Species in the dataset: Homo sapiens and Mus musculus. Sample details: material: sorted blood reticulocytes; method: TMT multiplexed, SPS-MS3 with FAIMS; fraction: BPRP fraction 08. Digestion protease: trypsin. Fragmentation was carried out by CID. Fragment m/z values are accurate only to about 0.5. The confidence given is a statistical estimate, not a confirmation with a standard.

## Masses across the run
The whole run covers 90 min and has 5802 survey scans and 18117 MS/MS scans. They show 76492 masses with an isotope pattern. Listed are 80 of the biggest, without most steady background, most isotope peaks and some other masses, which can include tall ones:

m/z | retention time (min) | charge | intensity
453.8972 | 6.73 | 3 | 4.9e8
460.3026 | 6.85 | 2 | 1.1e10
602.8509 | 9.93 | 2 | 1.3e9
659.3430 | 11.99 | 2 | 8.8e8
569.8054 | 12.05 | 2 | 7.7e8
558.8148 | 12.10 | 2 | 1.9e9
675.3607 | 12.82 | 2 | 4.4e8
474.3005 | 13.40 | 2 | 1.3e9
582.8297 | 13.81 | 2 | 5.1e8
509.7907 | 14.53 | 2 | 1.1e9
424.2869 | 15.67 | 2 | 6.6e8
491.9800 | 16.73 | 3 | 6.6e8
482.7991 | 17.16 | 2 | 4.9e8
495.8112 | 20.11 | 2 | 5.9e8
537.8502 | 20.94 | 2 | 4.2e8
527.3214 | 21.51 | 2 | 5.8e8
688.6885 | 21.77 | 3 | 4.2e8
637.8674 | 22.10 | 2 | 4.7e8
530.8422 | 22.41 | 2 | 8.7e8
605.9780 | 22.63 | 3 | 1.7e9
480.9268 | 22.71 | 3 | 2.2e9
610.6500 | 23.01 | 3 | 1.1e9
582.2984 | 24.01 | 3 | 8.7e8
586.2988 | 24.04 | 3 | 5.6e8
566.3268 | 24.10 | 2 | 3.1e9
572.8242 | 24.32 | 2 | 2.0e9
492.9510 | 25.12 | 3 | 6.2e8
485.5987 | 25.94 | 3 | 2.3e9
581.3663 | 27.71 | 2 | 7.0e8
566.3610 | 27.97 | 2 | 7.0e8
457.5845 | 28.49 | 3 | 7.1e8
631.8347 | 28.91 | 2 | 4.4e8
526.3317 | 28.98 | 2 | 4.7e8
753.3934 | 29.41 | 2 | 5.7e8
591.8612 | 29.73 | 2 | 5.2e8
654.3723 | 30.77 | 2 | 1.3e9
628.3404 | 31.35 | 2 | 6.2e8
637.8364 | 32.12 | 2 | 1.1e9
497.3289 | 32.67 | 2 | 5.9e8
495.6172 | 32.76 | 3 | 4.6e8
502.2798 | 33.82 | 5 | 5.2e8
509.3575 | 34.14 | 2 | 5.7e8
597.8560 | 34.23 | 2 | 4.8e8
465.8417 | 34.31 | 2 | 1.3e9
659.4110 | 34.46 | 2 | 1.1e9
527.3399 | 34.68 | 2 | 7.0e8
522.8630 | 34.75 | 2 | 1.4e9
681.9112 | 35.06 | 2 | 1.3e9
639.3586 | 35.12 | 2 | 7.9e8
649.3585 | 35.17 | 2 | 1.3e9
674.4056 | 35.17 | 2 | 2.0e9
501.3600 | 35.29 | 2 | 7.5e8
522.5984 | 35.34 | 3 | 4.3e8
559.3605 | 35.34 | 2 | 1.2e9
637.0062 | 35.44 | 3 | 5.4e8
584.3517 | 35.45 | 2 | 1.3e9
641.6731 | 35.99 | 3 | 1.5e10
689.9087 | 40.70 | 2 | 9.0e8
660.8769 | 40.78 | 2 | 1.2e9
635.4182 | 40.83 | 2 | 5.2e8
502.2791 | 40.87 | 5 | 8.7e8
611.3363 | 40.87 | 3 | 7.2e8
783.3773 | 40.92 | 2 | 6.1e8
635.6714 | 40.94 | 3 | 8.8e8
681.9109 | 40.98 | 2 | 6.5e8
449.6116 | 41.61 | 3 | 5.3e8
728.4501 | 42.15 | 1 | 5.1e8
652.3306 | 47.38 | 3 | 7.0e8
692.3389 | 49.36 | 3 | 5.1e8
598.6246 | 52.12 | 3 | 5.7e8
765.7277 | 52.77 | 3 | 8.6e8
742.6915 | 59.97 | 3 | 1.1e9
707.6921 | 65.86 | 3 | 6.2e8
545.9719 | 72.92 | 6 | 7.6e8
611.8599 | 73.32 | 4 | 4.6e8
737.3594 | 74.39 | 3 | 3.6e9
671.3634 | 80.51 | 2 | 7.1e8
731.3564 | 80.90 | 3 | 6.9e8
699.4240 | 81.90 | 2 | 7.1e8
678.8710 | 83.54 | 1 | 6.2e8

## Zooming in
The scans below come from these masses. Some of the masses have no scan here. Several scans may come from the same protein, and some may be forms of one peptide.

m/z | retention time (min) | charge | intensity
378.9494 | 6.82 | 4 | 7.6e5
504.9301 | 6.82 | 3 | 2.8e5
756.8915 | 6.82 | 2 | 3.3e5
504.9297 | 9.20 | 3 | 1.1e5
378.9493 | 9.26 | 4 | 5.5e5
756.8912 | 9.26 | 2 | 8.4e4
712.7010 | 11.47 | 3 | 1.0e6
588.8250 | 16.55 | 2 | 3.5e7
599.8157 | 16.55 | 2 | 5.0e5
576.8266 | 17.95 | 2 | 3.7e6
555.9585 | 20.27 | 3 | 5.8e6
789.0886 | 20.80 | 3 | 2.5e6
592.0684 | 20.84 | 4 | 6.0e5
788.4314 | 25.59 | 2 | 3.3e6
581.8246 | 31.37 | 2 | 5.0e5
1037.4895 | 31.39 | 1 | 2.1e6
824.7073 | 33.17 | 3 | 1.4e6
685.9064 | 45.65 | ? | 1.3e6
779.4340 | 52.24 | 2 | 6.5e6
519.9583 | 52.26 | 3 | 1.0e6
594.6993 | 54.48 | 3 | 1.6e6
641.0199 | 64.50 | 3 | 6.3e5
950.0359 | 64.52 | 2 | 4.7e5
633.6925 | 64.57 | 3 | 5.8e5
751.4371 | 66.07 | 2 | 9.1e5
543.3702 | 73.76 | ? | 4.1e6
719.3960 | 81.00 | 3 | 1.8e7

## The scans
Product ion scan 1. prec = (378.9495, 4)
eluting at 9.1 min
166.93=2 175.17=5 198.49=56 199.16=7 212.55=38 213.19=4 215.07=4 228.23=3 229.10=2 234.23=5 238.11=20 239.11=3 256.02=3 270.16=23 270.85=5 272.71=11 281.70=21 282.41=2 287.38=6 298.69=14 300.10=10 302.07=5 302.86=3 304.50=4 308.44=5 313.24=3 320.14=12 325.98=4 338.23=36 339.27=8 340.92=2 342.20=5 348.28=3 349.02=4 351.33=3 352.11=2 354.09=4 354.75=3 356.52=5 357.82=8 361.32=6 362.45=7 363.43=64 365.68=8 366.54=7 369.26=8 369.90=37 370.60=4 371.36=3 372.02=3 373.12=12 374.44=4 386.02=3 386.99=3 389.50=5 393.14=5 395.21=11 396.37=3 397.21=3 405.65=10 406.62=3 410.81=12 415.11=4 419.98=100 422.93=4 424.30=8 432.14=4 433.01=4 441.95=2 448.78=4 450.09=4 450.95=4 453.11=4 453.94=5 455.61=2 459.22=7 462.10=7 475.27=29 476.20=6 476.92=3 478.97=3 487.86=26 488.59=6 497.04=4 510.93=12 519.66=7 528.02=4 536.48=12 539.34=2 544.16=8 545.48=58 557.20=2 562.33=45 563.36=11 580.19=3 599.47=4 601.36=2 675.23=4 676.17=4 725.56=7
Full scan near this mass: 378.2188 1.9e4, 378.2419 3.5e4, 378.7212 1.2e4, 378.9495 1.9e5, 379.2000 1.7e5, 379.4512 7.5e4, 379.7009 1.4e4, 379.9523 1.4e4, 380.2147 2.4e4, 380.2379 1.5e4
Putative peptide: (tmt)-GHDGELISHYR
Posterior probability: 99%
Source protein: Ubiquitin carboxyl-terminal hydrolase 25 (Usp25, P57080)
Interpreted peaks: 175.17 = y1, 338.23 = y2, 475.27 = y3, 238.11 = y3++, 562.33 = y4, 281.70 = y4++, 395.21 = y6++, 487.86 = y8++, 545.48 = y9++, 424.30 = b2, 212.55 = b2++, 539.34 = b3, 270.16 = b3++, 298.69 = b4++, 363.43 = b5++, 419.98 = b6++, 536.48 = y9-H2O++, 410.81 = b6-H2O++, 510.93 = b8-H2O++, 476.20 = y3 M+1, 563.36 = y4 M+1

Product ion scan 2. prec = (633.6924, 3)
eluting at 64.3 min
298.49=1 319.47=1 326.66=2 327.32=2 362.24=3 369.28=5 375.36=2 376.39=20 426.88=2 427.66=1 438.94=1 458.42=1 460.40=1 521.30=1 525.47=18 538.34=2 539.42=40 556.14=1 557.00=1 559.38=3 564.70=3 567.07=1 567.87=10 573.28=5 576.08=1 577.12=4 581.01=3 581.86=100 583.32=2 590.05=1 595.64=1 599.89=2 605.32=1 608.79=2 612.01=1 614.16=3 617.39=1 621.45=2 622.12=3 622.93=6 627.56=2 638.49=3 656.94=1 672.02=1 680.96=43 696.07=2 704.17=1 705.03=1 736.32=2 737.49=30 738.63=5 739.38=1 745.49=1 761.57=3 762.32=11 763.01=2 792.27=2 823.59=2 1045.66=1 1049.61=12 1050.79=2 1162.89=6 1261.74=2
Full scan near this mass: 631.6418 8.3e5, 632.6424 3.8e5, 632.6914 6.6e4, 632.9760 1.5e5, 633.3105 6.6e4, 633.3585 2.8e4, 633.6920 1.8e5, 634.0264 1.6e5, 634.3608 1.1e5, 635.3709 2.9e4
Putative peptide: (tmt)-VFETDNNIVVYK(tmt)
Posterior probability: 99%
Source protein: 6-pyruvoyl tetrahydrobiopterin synthase (Pts, Q9R1Z7)
Interpreted peaks: 376.39 = y1, 539.42 = y2, 638.49 = y3, 737.49 = y4, 369.28 = y4++, 1049.61 = b7, 525.47 = b7++, 581.86 = b8++, 1261.74 = b9, 680.96 = b10++, 762.32 = b11++, 621.45 = y3-NH3, 738.63 = y4 M+1, 1050.79 = b7 M+1

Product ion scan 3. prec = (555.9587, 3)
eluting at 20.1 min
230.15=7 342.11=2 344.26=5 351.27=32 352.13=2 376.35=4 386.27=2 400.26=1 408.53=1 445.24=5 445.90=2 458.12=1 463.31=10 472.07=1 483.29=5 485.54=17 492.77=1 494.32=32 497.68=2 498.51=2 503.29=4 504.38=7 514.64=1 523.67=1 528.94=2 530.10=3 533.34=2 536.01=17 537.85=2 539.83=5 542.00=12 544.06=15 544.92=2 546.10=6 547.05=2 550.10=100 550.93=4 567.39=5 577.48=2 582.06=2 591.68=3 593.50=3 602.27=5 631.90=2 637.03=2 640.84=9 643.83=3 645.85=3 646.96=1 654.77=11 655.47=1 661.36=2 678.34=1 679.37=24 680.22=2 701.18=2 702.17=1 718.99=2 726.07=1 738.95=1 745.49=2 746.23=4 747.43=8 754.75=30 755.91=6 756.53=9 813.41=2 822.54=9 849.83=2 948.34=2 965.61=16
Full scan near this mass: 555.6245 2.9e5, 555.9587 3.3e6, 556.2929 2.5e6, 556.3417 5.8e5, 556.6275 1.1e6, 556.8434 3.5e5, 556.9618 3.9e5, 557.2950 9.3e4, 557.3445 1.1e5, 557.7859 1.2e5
Putative peptide: (tmt)-RFPGYDSESK(tmt) and a sodium ion in place of a proton (+21.982 Da), position not fixed by the fragments
Posterior probability: 90%
Source protein: Large ribosomal subunit protein uL18 (Rpl5, P47962)
Interpreted peaks: 376.35 = y1, 463.31 = y2, 351.27 = y4++, 567.39 = y8++, 640.84 = y9++, 386.27 = b1, 344.26 = b4++, 965.61 = b6, 483.29 = b6++, 645.85 = b9++, 445.24 = y2-H2O, 550.10 = precursor-H2O+++

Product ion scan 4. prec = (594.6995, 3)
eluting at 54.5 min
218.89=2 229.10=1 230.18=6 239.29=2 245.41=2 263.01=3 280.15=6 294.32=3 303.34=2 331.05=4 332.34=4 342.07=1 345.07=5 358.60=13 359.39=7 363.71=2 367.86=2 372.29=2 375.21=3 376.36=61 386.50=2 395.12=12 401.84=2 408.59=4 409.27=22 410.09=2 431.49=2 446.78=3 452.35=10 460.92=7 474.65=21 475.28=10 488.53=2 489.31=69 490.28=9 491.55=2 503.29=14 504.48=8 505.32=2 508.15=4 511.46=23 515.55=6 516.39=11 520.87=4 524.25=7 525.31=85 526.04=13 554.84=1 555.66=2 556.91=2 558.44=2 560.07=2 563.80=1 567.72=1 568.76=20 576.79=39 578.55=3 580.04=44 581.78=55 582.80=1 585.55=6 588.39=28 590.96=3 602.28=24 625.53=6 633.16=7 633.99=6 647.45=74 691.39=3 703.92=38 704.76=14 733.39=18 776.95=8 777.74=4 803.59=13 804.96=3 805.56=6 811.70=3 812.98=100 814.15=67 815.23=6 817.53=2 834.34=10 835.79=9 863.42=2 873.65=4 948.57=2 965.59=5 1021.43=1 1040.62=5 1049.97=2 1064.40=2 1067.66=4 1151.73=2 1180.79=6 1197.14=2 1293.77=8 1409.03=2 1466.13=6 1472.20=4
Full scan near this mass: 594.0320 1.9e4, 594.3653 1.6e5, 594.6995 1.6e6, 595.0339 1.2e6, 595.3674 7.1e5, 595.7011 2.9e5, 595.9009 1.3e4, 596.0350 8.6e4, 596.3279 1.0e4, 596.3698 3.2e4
Putative peptide: (tmt)-K(tmt)ETMTMILK(tmt)
Posterior probability: 99%
Source protein: Ribosomal protein S6 kinase alpha-3 (Rps6ka3, P18654)
Interpreted peaks: 376.36 = y1, 489.31 = y2, 602.28 = y3, 733.39 = y4, 834.34 = y5, 965.59 = y6, 294.32 = b1++, 475.28 = b4++, 525.31 = b5++, 590.96 = b6++, 1293.77 = b7, 647.45 = b7++, 703.92 = b8++, 516.39 = b5-H2O++, 581.78 = b6-H2O++, 358.60 = b2++ or y4-NH3++, 409.27 = b3++ or y5-NH3++, 490.28 = y2 M+1

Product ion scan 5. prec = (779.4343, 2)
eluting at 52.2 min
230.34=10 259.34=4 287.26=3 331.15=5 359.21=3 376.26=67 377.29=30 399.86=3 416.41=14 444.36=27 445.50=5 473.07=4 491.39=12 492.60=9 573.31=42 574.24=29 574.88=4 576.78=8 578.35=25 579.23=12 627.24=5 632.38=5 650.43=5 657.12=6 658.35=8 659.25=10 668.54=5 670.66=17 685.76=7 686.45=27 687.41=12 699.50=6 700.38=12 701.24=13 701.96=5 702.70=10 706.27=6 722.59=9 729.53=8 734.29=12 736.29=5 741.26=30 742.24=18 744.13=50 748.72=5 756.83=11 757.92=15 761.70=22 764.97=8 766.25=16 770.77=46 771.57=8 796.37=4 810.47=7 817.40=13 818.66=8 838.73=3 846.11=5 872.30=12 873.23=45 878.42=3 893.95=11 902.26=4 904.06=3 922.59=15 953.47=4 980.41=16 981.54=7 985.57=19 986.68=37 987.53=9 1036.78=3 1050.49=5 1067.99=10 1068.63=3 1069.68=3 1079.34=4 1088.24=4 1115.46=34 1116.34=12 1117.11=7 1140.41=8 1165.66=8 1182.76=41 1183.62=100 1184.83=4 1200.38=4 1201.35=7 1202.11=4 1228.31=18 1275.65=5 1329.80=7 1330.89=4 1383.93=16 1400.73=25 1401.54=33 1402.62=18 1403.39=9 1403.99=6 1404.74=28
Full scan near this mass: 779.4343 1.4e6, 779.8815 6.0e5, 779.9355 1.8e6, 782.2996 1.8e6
Putative peptide: (tmt)-TIELMYSDK(tmt)
Posterior probability: 99%
Source protein: Ubiquitin carboxyl-terminal hydrolase 25 (Usp25, P57080)
Interpreted peaks: 376.26 = y1, 491.39 = y2, 578.35 = y3, 741.26 = y4, 985.57 = y6, 331.15 = b1, 444.36 = b2, 573.31 = b3, 686.45 = b4, 817.40 = b5, 980.41 = b6, 1182.76 = b8, 359.21 = y1-NH3, 668.54 = b4-H2O, 416.41 = a2, 770.77 = precursor-H2O++, 445.50 = b2 M+1, 579.23 = y3 M+1, 687.41 = b4 M+1, 742.24 = y4 M+1, 981.54 = b6 M+1

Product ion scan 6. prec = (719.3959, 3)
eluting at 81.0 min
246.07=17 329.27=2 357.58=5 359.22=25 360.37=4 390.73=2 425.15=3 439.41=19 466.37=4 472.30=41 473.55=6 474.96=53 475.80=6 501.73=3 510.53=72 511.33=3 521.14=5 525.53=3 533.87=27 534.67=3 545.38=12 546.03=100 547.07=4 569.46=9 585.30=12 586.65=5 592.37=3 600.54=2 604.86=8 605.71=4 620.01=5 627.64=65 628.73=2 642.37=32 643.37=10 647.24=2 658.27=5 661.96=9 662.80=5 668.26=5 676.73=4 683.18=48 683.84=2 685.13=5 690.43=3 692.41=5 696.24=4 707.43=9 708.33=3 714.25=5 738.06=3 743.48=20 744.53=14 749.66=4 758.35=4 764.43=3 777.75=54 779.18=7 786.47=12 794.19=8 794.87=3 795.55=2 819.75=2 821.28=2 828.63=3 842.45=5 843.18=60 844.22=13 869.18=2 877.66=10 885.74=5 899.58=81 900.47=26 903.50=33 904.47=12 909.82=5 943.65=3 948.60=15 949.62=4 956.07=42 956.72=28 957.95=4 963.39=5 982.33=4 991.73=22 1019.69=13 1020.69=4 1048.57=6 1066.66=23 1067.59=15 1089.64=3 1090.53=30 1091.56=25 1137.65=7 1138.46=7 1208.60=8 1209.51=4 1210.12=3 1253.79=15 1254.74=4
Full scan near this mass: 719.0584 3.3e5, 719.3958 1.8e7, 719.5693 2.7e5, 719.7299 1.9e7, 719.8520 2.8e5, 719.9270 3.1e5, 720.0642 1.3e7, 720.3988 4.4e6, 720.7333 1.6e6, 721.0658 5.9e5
Putative peptide: (tmt)-VGLTNYAAAYC(cam)TGLLLAR
Posterior probability: 99%
Source protein: Large ribosomal subunit protein uL18 (Rpl5, P47962)
Interpreted peaks: 246.07 = y2, 359.22 = y3, 472.30 = y4, 585.30 = y5, 642.37 = y6, 743.48 = y7, 903.50 = y8, 1066.66 = y9, 533.87 = y9++, 1137.65 = y10, 569.46 = y10++, 1208.60 = y11, 604.86 = y11++, 329.27 = b1, 439.41 = b6++, 948.60 = b7, 474.96 = b7++, 1019.69 = b8, 1090.53 = b9, 546.03 = b9++, 1253.79 = b10, 627.64 = b10++, 707.43 = b11++, 786.47 = b13++, 843.18 = b14++, 899.58 = b15++, 956.07 = b16++, 991.73 = b17++, 1048.57 = y9-H2O, 360.37 = y3 M+1, 643.37 = y6 M+1, 904.47 = y8 M+1, 949.62 = b7 M+1, 1020.69 = b8 M+1, 1067.59 = y9 M+1, 1091.56 = b9 M+1, 1209.51 = y11 M+1, 1254.74 = b10 M+1

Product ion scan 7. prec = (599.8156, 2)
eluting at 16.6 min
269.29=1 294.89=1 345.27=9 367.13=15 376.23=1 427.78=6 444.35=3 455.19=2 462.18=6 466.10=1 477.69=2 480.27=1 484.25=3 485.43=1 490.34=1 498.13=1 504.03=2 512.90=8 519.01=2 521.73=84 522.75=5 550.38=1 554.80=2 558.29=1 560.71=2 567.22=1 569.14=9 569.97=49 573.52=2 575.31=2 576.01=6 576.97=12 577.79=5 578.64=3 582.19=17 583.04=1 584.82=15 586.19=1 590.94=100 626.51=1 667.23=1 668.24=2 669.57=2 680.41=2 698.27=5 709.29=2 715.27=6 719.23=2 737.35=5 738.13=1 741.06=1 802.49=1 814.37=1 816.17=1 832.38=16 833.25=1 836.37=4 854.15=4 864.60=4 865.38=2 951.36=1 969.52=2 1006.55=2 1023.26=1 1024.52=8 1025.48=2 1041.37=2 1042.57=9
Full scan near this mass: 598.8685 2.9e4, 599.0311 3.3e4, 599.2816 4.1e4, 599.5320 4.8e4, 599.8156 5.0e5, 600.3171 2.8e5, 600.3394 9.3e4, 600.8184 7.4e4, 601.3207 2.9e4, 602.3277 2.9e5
Putative peptide: unidentified

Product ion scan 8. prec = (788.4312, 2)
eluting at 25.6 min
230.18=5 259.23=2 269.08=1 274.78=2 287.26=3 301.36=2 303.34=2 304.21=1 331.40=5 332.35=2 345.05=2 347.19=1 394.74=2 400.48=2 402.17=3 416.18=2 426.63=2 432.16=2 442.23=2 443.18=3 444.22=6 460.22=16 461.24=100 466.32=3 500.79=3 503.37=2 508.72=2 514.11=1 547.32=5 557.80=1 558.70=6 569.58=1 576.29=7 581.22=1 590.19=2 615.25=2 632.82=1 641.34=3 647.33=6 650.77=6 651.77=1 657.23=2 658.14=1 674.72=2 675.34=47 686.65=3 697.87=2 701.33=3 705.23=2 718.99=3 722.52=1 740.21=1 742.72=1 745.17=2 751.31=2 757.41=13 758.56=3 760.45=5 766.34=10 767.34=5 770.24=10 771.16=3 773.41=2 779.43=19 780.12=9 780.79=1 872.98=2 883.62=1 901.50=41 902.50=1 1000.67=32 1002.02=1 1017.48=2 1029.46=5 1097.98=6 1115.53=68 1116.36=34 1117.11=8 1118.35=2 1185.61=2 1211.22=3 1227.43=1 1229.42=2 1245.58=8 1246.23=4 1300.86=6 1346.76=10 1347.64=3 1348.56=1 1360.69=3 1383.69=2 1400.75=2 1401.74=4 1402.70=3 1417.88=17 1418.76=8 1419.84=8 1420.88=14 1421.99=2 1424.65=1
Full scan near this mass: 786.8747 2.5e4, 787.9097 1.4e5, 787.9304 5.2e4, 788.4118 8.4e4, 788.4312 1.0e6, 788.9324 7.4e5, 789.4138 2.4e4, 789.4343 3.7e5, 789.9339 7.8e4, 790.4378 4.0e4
Putative peptide: (tmt)-TESQLIVDNATR
Posterior probability: 99%
Source protein: DNA helicase B (Helb, Q6NVF4)
Interpreted peaks: 461.24 = y4, 576.29 = y5, 394.74 = y7++, 901.50 = y8, 1029.46 = y9, 1245.58 = y11, 460.22 = b2, 547.32 = b3, 1000.67 = b7, 1115.53 = b8, 1401.74 = b11, 444.22 = y4-NH3, 1383.69 = b11-H2O, 303.34 = a1, 647.33 = a4, 760.45 = a5, 675.34 = y6 or b4, 779.43 = precursor-H2O++, 902.50 = y8 M+1, 1116.36 = b8 M+1, 1402.70 = b11 M+1

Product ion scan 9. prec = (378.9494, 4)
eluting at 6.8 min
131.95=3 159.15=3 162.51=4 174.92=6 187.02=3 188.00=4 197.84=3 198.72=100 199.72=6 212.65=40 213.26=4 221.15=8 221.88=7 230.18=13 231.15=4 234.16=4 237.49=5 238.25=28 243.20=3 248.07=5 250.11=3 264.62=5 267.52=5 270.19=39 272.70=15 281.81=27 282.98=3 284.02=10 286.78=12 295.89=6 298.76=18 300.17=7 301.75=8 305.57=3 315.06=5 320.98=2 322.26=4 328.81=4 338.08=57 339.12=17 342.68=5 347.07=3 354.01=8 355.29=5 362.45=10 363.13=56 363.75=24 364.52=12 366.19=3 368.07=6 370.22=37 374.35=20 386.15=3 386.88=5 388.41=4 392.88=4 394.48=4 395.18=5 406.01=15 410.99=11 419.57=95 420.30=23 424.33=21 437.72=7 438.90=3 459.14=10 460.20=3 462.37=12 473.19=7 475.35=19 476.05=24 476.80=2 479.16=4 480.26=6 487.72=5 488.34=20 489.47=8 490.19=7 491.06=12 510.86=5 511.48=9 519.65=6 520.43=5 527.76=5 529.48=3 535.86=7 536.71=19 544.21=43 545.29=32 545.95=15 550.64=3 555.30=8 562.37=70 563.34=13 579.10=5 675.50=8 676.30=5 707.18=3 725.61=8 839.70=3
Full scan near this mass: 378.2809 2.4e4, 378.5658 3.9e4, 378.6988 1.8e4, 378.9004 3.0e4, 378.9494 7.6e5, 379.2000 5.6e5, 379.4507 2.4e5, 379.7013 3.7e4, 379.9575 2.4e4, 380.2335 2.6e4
The same precursor as scan 1, but 2 min earlier. Recurring here: that scan's b3++, b4++, b5++, b6++, y3, y3++, y4 and y4++.
Putative peptide: (tmt)-GHDGELISHYR
Posterior probability: 99%
Source protein: Ubiquitin carboxyl-terminal hydrolase 25 (Usp25, P57080)
Interpreted peaks: 475.35 = y3, 238.25 = y3++, 562.37 = y4, 281.81 = y4++, 675.50 = y5, 424.33 = b2, 212.65 = b2++, 270.19 = b3++, 298.76 = b4++, 725.61 = b5, 363.13 = b5++, 419.57 = b6++, 410.99 = b6-H2O++, 338.08 = y2 or y5++, 563.34 = y4 M+1

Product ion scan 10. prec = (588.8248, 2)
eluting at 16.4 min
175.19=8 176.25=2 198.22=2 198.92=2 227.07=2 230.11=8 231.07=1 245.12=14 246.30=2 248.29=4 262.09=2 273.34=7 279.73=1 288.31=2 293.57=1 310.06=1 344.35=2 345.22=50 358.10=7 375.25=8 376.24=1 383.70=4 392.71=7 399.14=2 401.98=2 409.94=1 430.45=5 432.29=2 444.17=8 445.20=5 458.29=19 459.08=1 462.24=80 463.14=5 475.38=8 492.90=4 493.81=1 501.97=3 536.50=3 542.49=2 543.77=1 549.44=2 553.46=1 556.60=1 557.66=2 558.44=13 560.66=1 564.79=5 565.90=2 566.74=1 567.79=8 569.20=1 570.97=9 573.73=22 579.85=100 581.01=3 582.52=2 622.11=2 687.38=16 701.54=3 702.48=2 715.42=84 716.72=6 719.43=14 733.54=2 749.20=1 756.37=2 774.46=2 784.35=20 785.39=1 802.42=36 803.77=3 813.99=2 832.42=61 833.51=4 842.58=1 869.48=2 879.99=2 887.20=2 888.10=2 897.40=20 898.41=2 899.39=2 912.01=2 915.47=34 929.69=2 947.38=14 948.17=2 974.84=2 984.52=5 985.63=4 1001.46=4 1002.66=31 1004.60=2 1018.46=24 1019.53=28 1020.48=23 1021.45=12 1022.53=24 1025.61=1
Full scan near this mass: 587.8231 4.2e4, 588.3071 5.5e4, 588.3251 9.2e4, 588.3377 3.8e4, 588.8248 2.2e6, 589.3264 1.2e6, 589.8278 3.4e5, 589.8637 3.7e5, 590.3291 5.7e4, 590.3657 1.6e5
Putative peptide: (tmt)-DLQESISR
Posterior probability: 99%
Source protein: Ubiquitin carboxyl-terminal hydrolase 25 (Usp25, P57080)
Interpreted peaks: 175.19 = y1, 262.09 = y2, 375.25 = y3, 462.24 = y4, 719.43 = y6, 832.42 = y7, 345.22 = b1, 458.29 = b2, 715.42 = b4, 802.42 = b5, 915.47 = b6, 1002.66 = b7, 245.12 = y2-NH3, 784.35 = b5-H2O, 984.52 = b7-H2O, 558.44 = a3, 687.38 = a4, 579.85 = precursor-H2O++, 376.24 = y3 M+1, 463.14 = y4 M+1, 833.51 = y7 M+1

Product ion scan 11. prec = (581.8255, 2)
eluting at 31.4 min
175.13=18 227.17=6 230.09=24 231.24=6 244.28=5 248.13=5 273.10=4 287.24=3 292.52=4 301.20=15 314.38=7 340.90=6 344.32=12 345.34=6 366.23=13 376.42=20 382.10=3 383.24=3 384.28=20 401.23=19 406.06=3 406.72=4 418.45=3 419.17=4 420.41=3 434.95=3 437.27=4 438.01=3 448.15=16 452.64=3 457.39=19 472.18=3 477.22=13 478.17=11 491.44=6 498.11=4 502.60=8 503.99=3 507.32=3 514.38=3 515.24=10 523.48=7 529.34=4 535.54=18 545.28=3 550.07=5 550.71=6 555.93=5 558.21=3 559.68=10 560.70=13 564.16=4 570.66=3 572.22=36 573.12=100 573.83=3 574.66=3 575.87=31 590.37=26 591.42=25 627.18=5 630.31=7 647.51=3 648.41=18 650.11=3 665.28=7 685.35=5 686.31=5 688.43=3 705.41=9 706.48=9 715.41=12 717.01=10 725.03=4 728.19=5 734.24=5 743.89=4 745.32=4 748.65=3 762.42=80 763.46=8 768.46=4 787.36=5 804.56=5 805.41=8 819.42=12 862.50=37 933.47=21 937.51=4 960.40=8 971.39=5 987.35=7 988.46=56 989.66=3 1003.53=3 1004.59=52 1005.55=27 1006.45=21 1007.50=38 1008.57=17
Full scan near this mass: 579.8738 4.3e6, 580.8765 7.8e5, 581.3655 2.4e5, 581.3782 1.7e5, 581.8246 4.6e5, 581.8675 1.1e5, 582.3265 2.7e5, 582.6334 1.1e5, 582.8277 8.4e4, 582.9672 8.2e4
Putative peptide: (tmt)-AFSLNPER
Posterior probability: 98%
Source protein: Protein furry homolog (Fry, E9Q8I9)
Interpreted peaks: 175.13 = y1, 401.23 = y3, 515.24 = y4, 715.41 = y6, 862.50 = y7, 301.20 = b1, 448.15 = b2, 648.41 = b4, 762.42 = b5, 988.46 = b7, 384.28 = y3-NH3, 630.31 = b4-H2O, 507.32 = a3, 573.12 = precursor-H2O++, 763.46 = b5 M+1

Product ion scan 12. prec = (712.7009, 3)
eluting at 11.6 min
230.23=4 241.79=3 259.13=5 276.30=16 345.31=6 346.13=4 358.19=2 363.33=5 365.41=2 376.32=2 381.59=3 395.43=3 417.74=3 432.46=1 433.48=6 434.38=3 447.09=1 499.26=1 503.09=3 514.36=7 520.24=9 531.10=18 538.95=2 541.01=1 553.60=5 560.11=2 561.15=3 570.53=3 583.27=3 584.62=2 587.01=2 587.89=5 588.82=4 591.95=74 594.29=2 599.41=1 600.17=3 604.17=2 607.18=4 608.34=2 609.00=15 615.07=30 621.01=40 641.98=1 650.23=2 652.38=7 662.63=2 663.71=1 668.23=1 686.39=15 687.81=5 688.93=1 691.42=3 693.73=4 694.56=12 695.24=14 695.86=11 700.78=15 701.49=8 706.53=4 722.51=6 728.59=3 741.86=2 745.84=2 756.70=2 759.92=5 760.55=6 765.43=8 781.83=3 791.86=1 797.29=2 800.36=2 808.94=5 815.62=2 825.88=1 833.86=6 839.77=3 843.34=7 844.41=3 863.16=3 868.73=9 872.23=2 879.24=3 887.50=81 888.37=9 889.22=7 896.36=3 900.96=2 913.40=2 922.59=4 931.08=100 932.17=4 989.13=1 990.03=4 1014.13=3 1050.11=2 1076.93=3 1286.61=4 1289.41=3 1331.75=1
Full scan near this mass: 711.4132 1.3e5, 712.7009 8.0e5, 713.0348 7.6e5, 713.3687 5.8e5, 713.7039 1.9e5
Putative peptide: FQSPGTQSSRPIQDSSGK(tmt)
Posterior probability: 99%
Source protein: Aldehyde dehydrogenase family 16 member A1 (Aldh16a1, Q571I9)
Interpreted peaks: 376.32 = y1, 433.48 = y2, 520.24 = y3, 722.51 = y5, 531.10 = y8++, 609.00 = y9++, 695.86 = y11++, 887.50 = y15++, 931.08 = y16++, 621.01 = y16+++, 276.30 = b2, 363.33 = b3, 538.95 = b10++, 765.43 = b14++, 345.31 = b3-H2O

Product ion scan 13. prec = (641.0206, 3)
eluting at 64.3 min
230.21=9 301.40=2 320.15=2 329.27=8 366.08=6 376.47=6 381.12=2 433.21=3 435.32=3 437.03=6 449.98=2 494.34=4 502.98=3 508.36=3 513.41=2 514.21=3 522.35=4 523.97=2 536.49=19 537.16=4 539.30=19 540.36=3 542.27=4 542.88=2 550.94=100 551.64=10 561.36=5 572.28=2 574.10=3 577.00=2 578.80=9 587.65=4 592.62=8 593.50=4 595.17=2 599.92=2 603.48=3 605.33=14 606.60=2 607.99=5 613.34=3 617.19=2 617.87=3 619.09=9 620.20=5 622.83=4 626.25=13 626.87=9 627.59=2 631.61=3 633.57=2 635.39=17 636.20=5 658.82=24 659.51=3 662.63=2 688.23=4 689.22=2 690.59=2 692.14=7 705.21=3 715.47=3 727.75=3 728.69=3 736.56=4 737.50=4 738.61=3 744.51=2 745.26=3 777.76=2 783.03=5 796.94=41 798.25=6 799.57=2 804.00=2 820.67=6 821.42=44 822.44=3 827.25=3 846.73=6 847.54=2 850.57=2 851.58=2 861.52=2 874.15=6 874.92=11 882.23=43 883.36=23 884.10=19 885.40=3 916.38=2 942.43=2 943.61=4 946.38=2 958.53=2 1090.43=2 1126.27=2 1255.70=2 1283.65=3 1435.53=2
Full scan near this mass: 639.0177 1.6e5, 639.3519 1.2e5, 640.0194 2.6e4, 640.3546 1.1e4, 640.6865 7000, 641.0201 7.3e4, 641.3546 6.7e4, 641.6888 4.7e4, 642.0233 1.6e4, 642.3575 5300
Putative peptide: not identified

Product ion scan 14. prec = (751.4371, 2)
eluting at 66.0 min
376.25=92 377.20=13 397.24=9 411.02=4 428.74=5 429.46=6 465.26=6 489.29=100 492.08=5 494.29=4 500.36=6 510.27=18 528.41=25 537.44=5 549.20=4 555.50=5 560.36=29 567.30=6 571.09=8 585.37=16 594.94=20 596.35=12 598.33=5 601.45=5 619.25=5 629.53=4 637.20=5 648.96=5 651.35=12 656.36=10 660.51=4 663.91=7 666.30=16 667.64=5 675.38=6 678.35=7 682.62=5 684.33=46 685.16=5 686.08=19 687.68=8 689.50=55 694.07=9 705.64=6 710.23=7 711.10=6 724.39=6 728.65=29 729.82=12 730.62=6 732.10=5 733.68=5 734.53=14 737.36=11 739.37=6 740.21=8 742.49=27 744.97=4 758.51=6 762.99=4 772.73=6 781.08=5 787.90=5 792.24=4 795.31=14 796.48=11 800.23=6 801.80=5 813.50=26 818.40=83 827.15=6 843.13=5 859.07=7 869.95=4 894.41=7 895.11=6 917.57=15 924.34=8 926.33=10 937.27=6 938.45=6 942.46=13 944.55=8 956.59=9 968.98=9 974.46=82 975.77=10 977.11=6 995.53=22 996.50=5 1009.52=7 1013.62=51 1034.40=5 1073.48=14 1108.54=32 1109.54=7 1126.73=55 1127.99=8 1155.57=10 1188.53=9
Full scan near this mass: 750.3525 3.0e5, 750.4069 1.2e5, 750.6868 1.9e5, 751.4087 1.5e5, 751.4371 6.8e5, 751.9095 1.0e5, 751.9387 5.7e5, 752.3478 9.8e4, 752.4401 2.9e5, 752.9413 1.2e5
Putative peptide: SILDVGVEEAIK(tmt)
Posterior probability: 99%
Source protein: S-adenosylmethionine-dependent nucleotide dehydratase RSAD2 (Rsad2, Q8CBB9)
Interpreted peaks: 376.25 = y1, 489.29 = y2, 560.36 = y3, 689.50 = y4, 818.40 = y5, 917.57 = y6, 974.46 = y7, 1073.48 = y8, 1188.53 = y9, 594.94 = y9++, 651.35 = y10++, 528.41 = b5, 585.37 = b6, 684.33 = b7, 813.50 = b8, 942.46 = b9, 1013.62 = b10, 1126.73 = b11, 956.59 = y7-H2O, 510.27 = b5-H2O, 567.30 = b6-H2O, 666.30 = b7-H2O, 795.31 = b8-H2O, 995.53 = b10-H2O, 1108.54 = b11-H2O, 500.36 = a5, 742.49 = precursor-H2O++, 377.20 = y1 M+1, 685.16 = b7 M+1, 996.50 = b10-H2O M+1, 1109.54 = b11-H2O M+1

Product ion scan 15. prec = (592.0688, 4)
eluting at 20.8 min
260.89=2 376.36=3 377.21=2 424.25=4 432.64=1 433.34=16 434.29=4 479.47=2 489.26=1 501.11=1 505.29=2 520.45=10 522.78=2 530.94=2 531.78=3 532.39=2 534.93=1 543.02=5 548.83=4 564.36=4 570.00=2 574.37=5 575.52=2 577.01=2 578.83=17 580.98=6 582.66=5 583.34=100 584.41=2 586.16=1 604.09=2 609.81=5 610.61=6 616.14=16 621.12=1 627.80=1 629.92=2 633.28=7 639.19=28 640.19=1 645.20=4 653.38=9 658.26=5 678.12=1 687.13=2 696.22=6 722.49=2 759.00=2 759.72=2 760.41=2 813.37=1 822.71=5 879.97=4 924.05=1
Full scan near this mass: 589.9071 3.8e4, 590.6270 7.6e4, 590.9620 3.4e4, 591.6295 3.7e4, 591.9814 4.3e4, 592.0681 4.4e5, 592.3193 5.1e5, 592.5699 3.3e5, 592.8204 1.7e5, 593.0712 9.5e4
Relative to scan 12, this peptide measures about 229.17 Da heavier. The peaks in common include that scan's y1, y2, y3, y5 and y11++. Shifted by that mass, divided by the ion's charge: that scan's b2 to 505.29, b10++ to 653.38, b14++ to 879.97.
Putative peptide: (tmt)-FQSPGTQSSRPIQDSSGK(tmt)
Posterior probability: 99%
Source protein: Aldehyde dehydrogenase family 16 member A1 (Aldh16a1, Q571I9)
Interpreted peaks: 376.36 = y1, 433.34 = y2, 520.45 = y3, 722.49 = y5, 696.22 = y11++, 505.29 = b2, 653.38 = b10++, 822.71 = b13++, 879.97 = b14++, 574.37 = b3-H2O, 564.36 = a3, 434.29 = y2 M+1

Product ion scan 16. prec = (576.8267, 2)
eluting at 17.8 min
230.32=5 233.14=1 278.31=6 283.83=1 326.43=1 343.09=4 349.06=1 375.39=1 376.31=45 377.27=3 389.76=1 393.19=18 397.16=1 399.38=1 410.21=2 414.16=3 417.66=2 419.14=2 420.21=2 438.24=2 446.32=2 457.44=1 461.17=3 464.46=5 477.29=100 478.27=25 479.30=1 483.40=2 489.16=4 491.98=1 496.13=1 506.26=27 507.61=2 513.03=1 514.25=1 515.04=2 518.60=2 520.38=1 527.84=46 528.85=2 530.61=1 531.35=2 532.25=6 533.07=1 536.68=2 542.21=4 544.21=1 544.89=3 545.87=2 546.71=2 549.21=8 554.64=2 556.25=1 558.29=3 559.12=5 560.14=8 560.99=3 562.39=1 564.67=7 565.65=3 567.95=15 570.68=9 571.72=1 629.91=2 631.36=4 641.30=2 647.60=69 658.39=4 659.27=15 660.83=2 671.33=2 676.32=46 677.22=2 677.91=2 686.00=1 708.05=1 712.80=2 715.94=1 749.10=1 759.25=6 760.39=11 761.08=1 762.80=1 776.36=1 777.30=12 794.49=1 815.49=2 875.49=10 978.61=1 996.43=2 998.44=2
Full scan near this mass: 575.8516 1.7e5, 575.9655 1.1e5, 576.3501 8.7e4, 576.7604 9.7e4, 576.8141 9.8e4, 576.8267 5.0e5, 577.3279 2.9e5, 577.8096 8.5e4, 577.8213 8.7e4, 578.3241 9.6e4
Putative peptide: YNDIAVTK(tmt)
Posterior probability: 95%
Source protein: Ubiquitin carboxyl-terminal hydrolase 25 (Usp25, P57080)
Interpreted peaks: 376.31 = y1, 477.29 = y2, 647.60 = y4, 875.49 = y6, 278.31 = b2, 393.19 = b3, 506.26 = b4, 676.32 = b6, 777.30 = b7, 489.16 = b4-NH3, 559.12 = b5-H2O, 560.14 = b5-NH3, 658.39 = b6-H2O, 659.27 = b6-NH3, 759.25 = b7-H2O, 549.21 = a5, 760.39 = y5 or b7-NH3, 567.95 = precursor-H2O++, 377.27 = y1 M+1, 478.27 = y2 M+1, 560.99 = b5-NH3 M+1, 677.22 = b6 M+1

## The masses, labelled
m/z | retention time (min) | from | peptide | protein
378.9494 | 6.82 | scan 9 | (tmt)-GHDGELISHYR | Usp25
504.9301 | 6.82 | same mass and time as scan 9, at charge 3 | (tmt)-GHDGELISHYR | Usp25
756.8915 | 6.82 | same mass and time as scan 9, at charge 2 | (tmt)-GHDGELISHYR | Usp25
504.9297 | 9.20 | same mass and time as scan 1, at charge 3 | (tmt)-GHDGELISHYR | Usp25
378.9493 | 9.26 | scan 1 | (tmt)-GHDGELISHYR | Usp25
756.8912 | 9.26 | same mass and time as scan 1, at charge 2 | (tmt)-GHDGELISHYR | Usp25
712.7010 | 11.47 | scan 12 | FQSPGTQSSRPIQDSSGK(tmt) | Aldh16a1
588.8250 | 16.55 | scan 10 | (tmt)-DLQESISR | Usp25
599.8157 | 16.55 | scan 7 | no label | -
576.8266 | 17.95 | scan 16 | YNDIAVTK(tmt) | Usp25
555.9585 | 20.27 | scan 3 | (tmt)-RFPGYDSESK(tmt) + a sodium ion in place of a proton (+21.982 Da) (site open) | Rpl5
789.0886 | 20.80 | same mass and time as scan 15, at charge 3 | (tmt)-FQSPGTQSSRPIQDSSGK(tmt) | Aldh16a1
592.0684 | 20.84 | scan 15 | (tmt)-FQSPGTQSSRPIQDSSGK(tmt) | Aldh16a1
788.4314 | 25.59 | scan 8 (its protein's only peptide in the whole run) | (tmt)-TESQLIVDNATR | Helb (rests on one peptide)
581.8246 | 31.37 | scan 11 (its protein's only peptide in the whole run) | (tmt)-AFSLNPER | Fry (rests on one peptide)
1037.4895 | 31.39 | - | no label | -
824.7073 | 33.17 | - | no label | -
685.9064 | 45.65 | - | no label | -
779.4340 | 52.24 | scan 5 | (tmt)-TIELMYSDK(tmt) | Usp25
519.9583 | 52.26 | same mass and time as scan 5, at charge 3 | (tmt)-TIELMYSDK(tmt) | Usp25
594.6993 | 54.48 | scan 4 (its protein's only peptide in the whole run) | (tmt)-K(tmt)ETMTMILK(tmt) | Rps6ka3 (rests on one peptide)
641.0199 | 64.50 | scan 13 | no label | -
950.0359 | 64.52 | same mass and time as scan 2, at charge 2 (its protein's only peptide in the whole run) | (tmt)-VFETDNNIVVYK(tmt) | Pts (rests on one peptide)
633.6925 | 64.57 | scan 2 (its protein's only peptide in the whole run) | (tmt)-VFETDNNIVVYK(tmt) | Pts (rests on one peptide)
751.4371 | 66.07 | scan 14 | SILDVGVEEAIK(tmt) | Rsad2
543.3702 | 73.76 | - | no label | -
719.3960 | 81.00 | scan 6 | (tmt)-VGLTNYAAAYC(cam)TGLLLAR | Rpl5

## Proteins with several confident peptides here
- Scans 1, 5, 9, 10 and 16: 4 peptides of Ubiquitin carboxyl-terminal hydrolase 25 (Usp25, P57080). These scans cover residues 566-573, 577-585, 624-631 and 918-928 of its 1055 residues.
- Scans 3 and 6: 2 peptides of Large ribosomal subunit protein uL18 (Rpl5, P47962). These scans cover residues 90-107 and 179-188 of its 297 residues.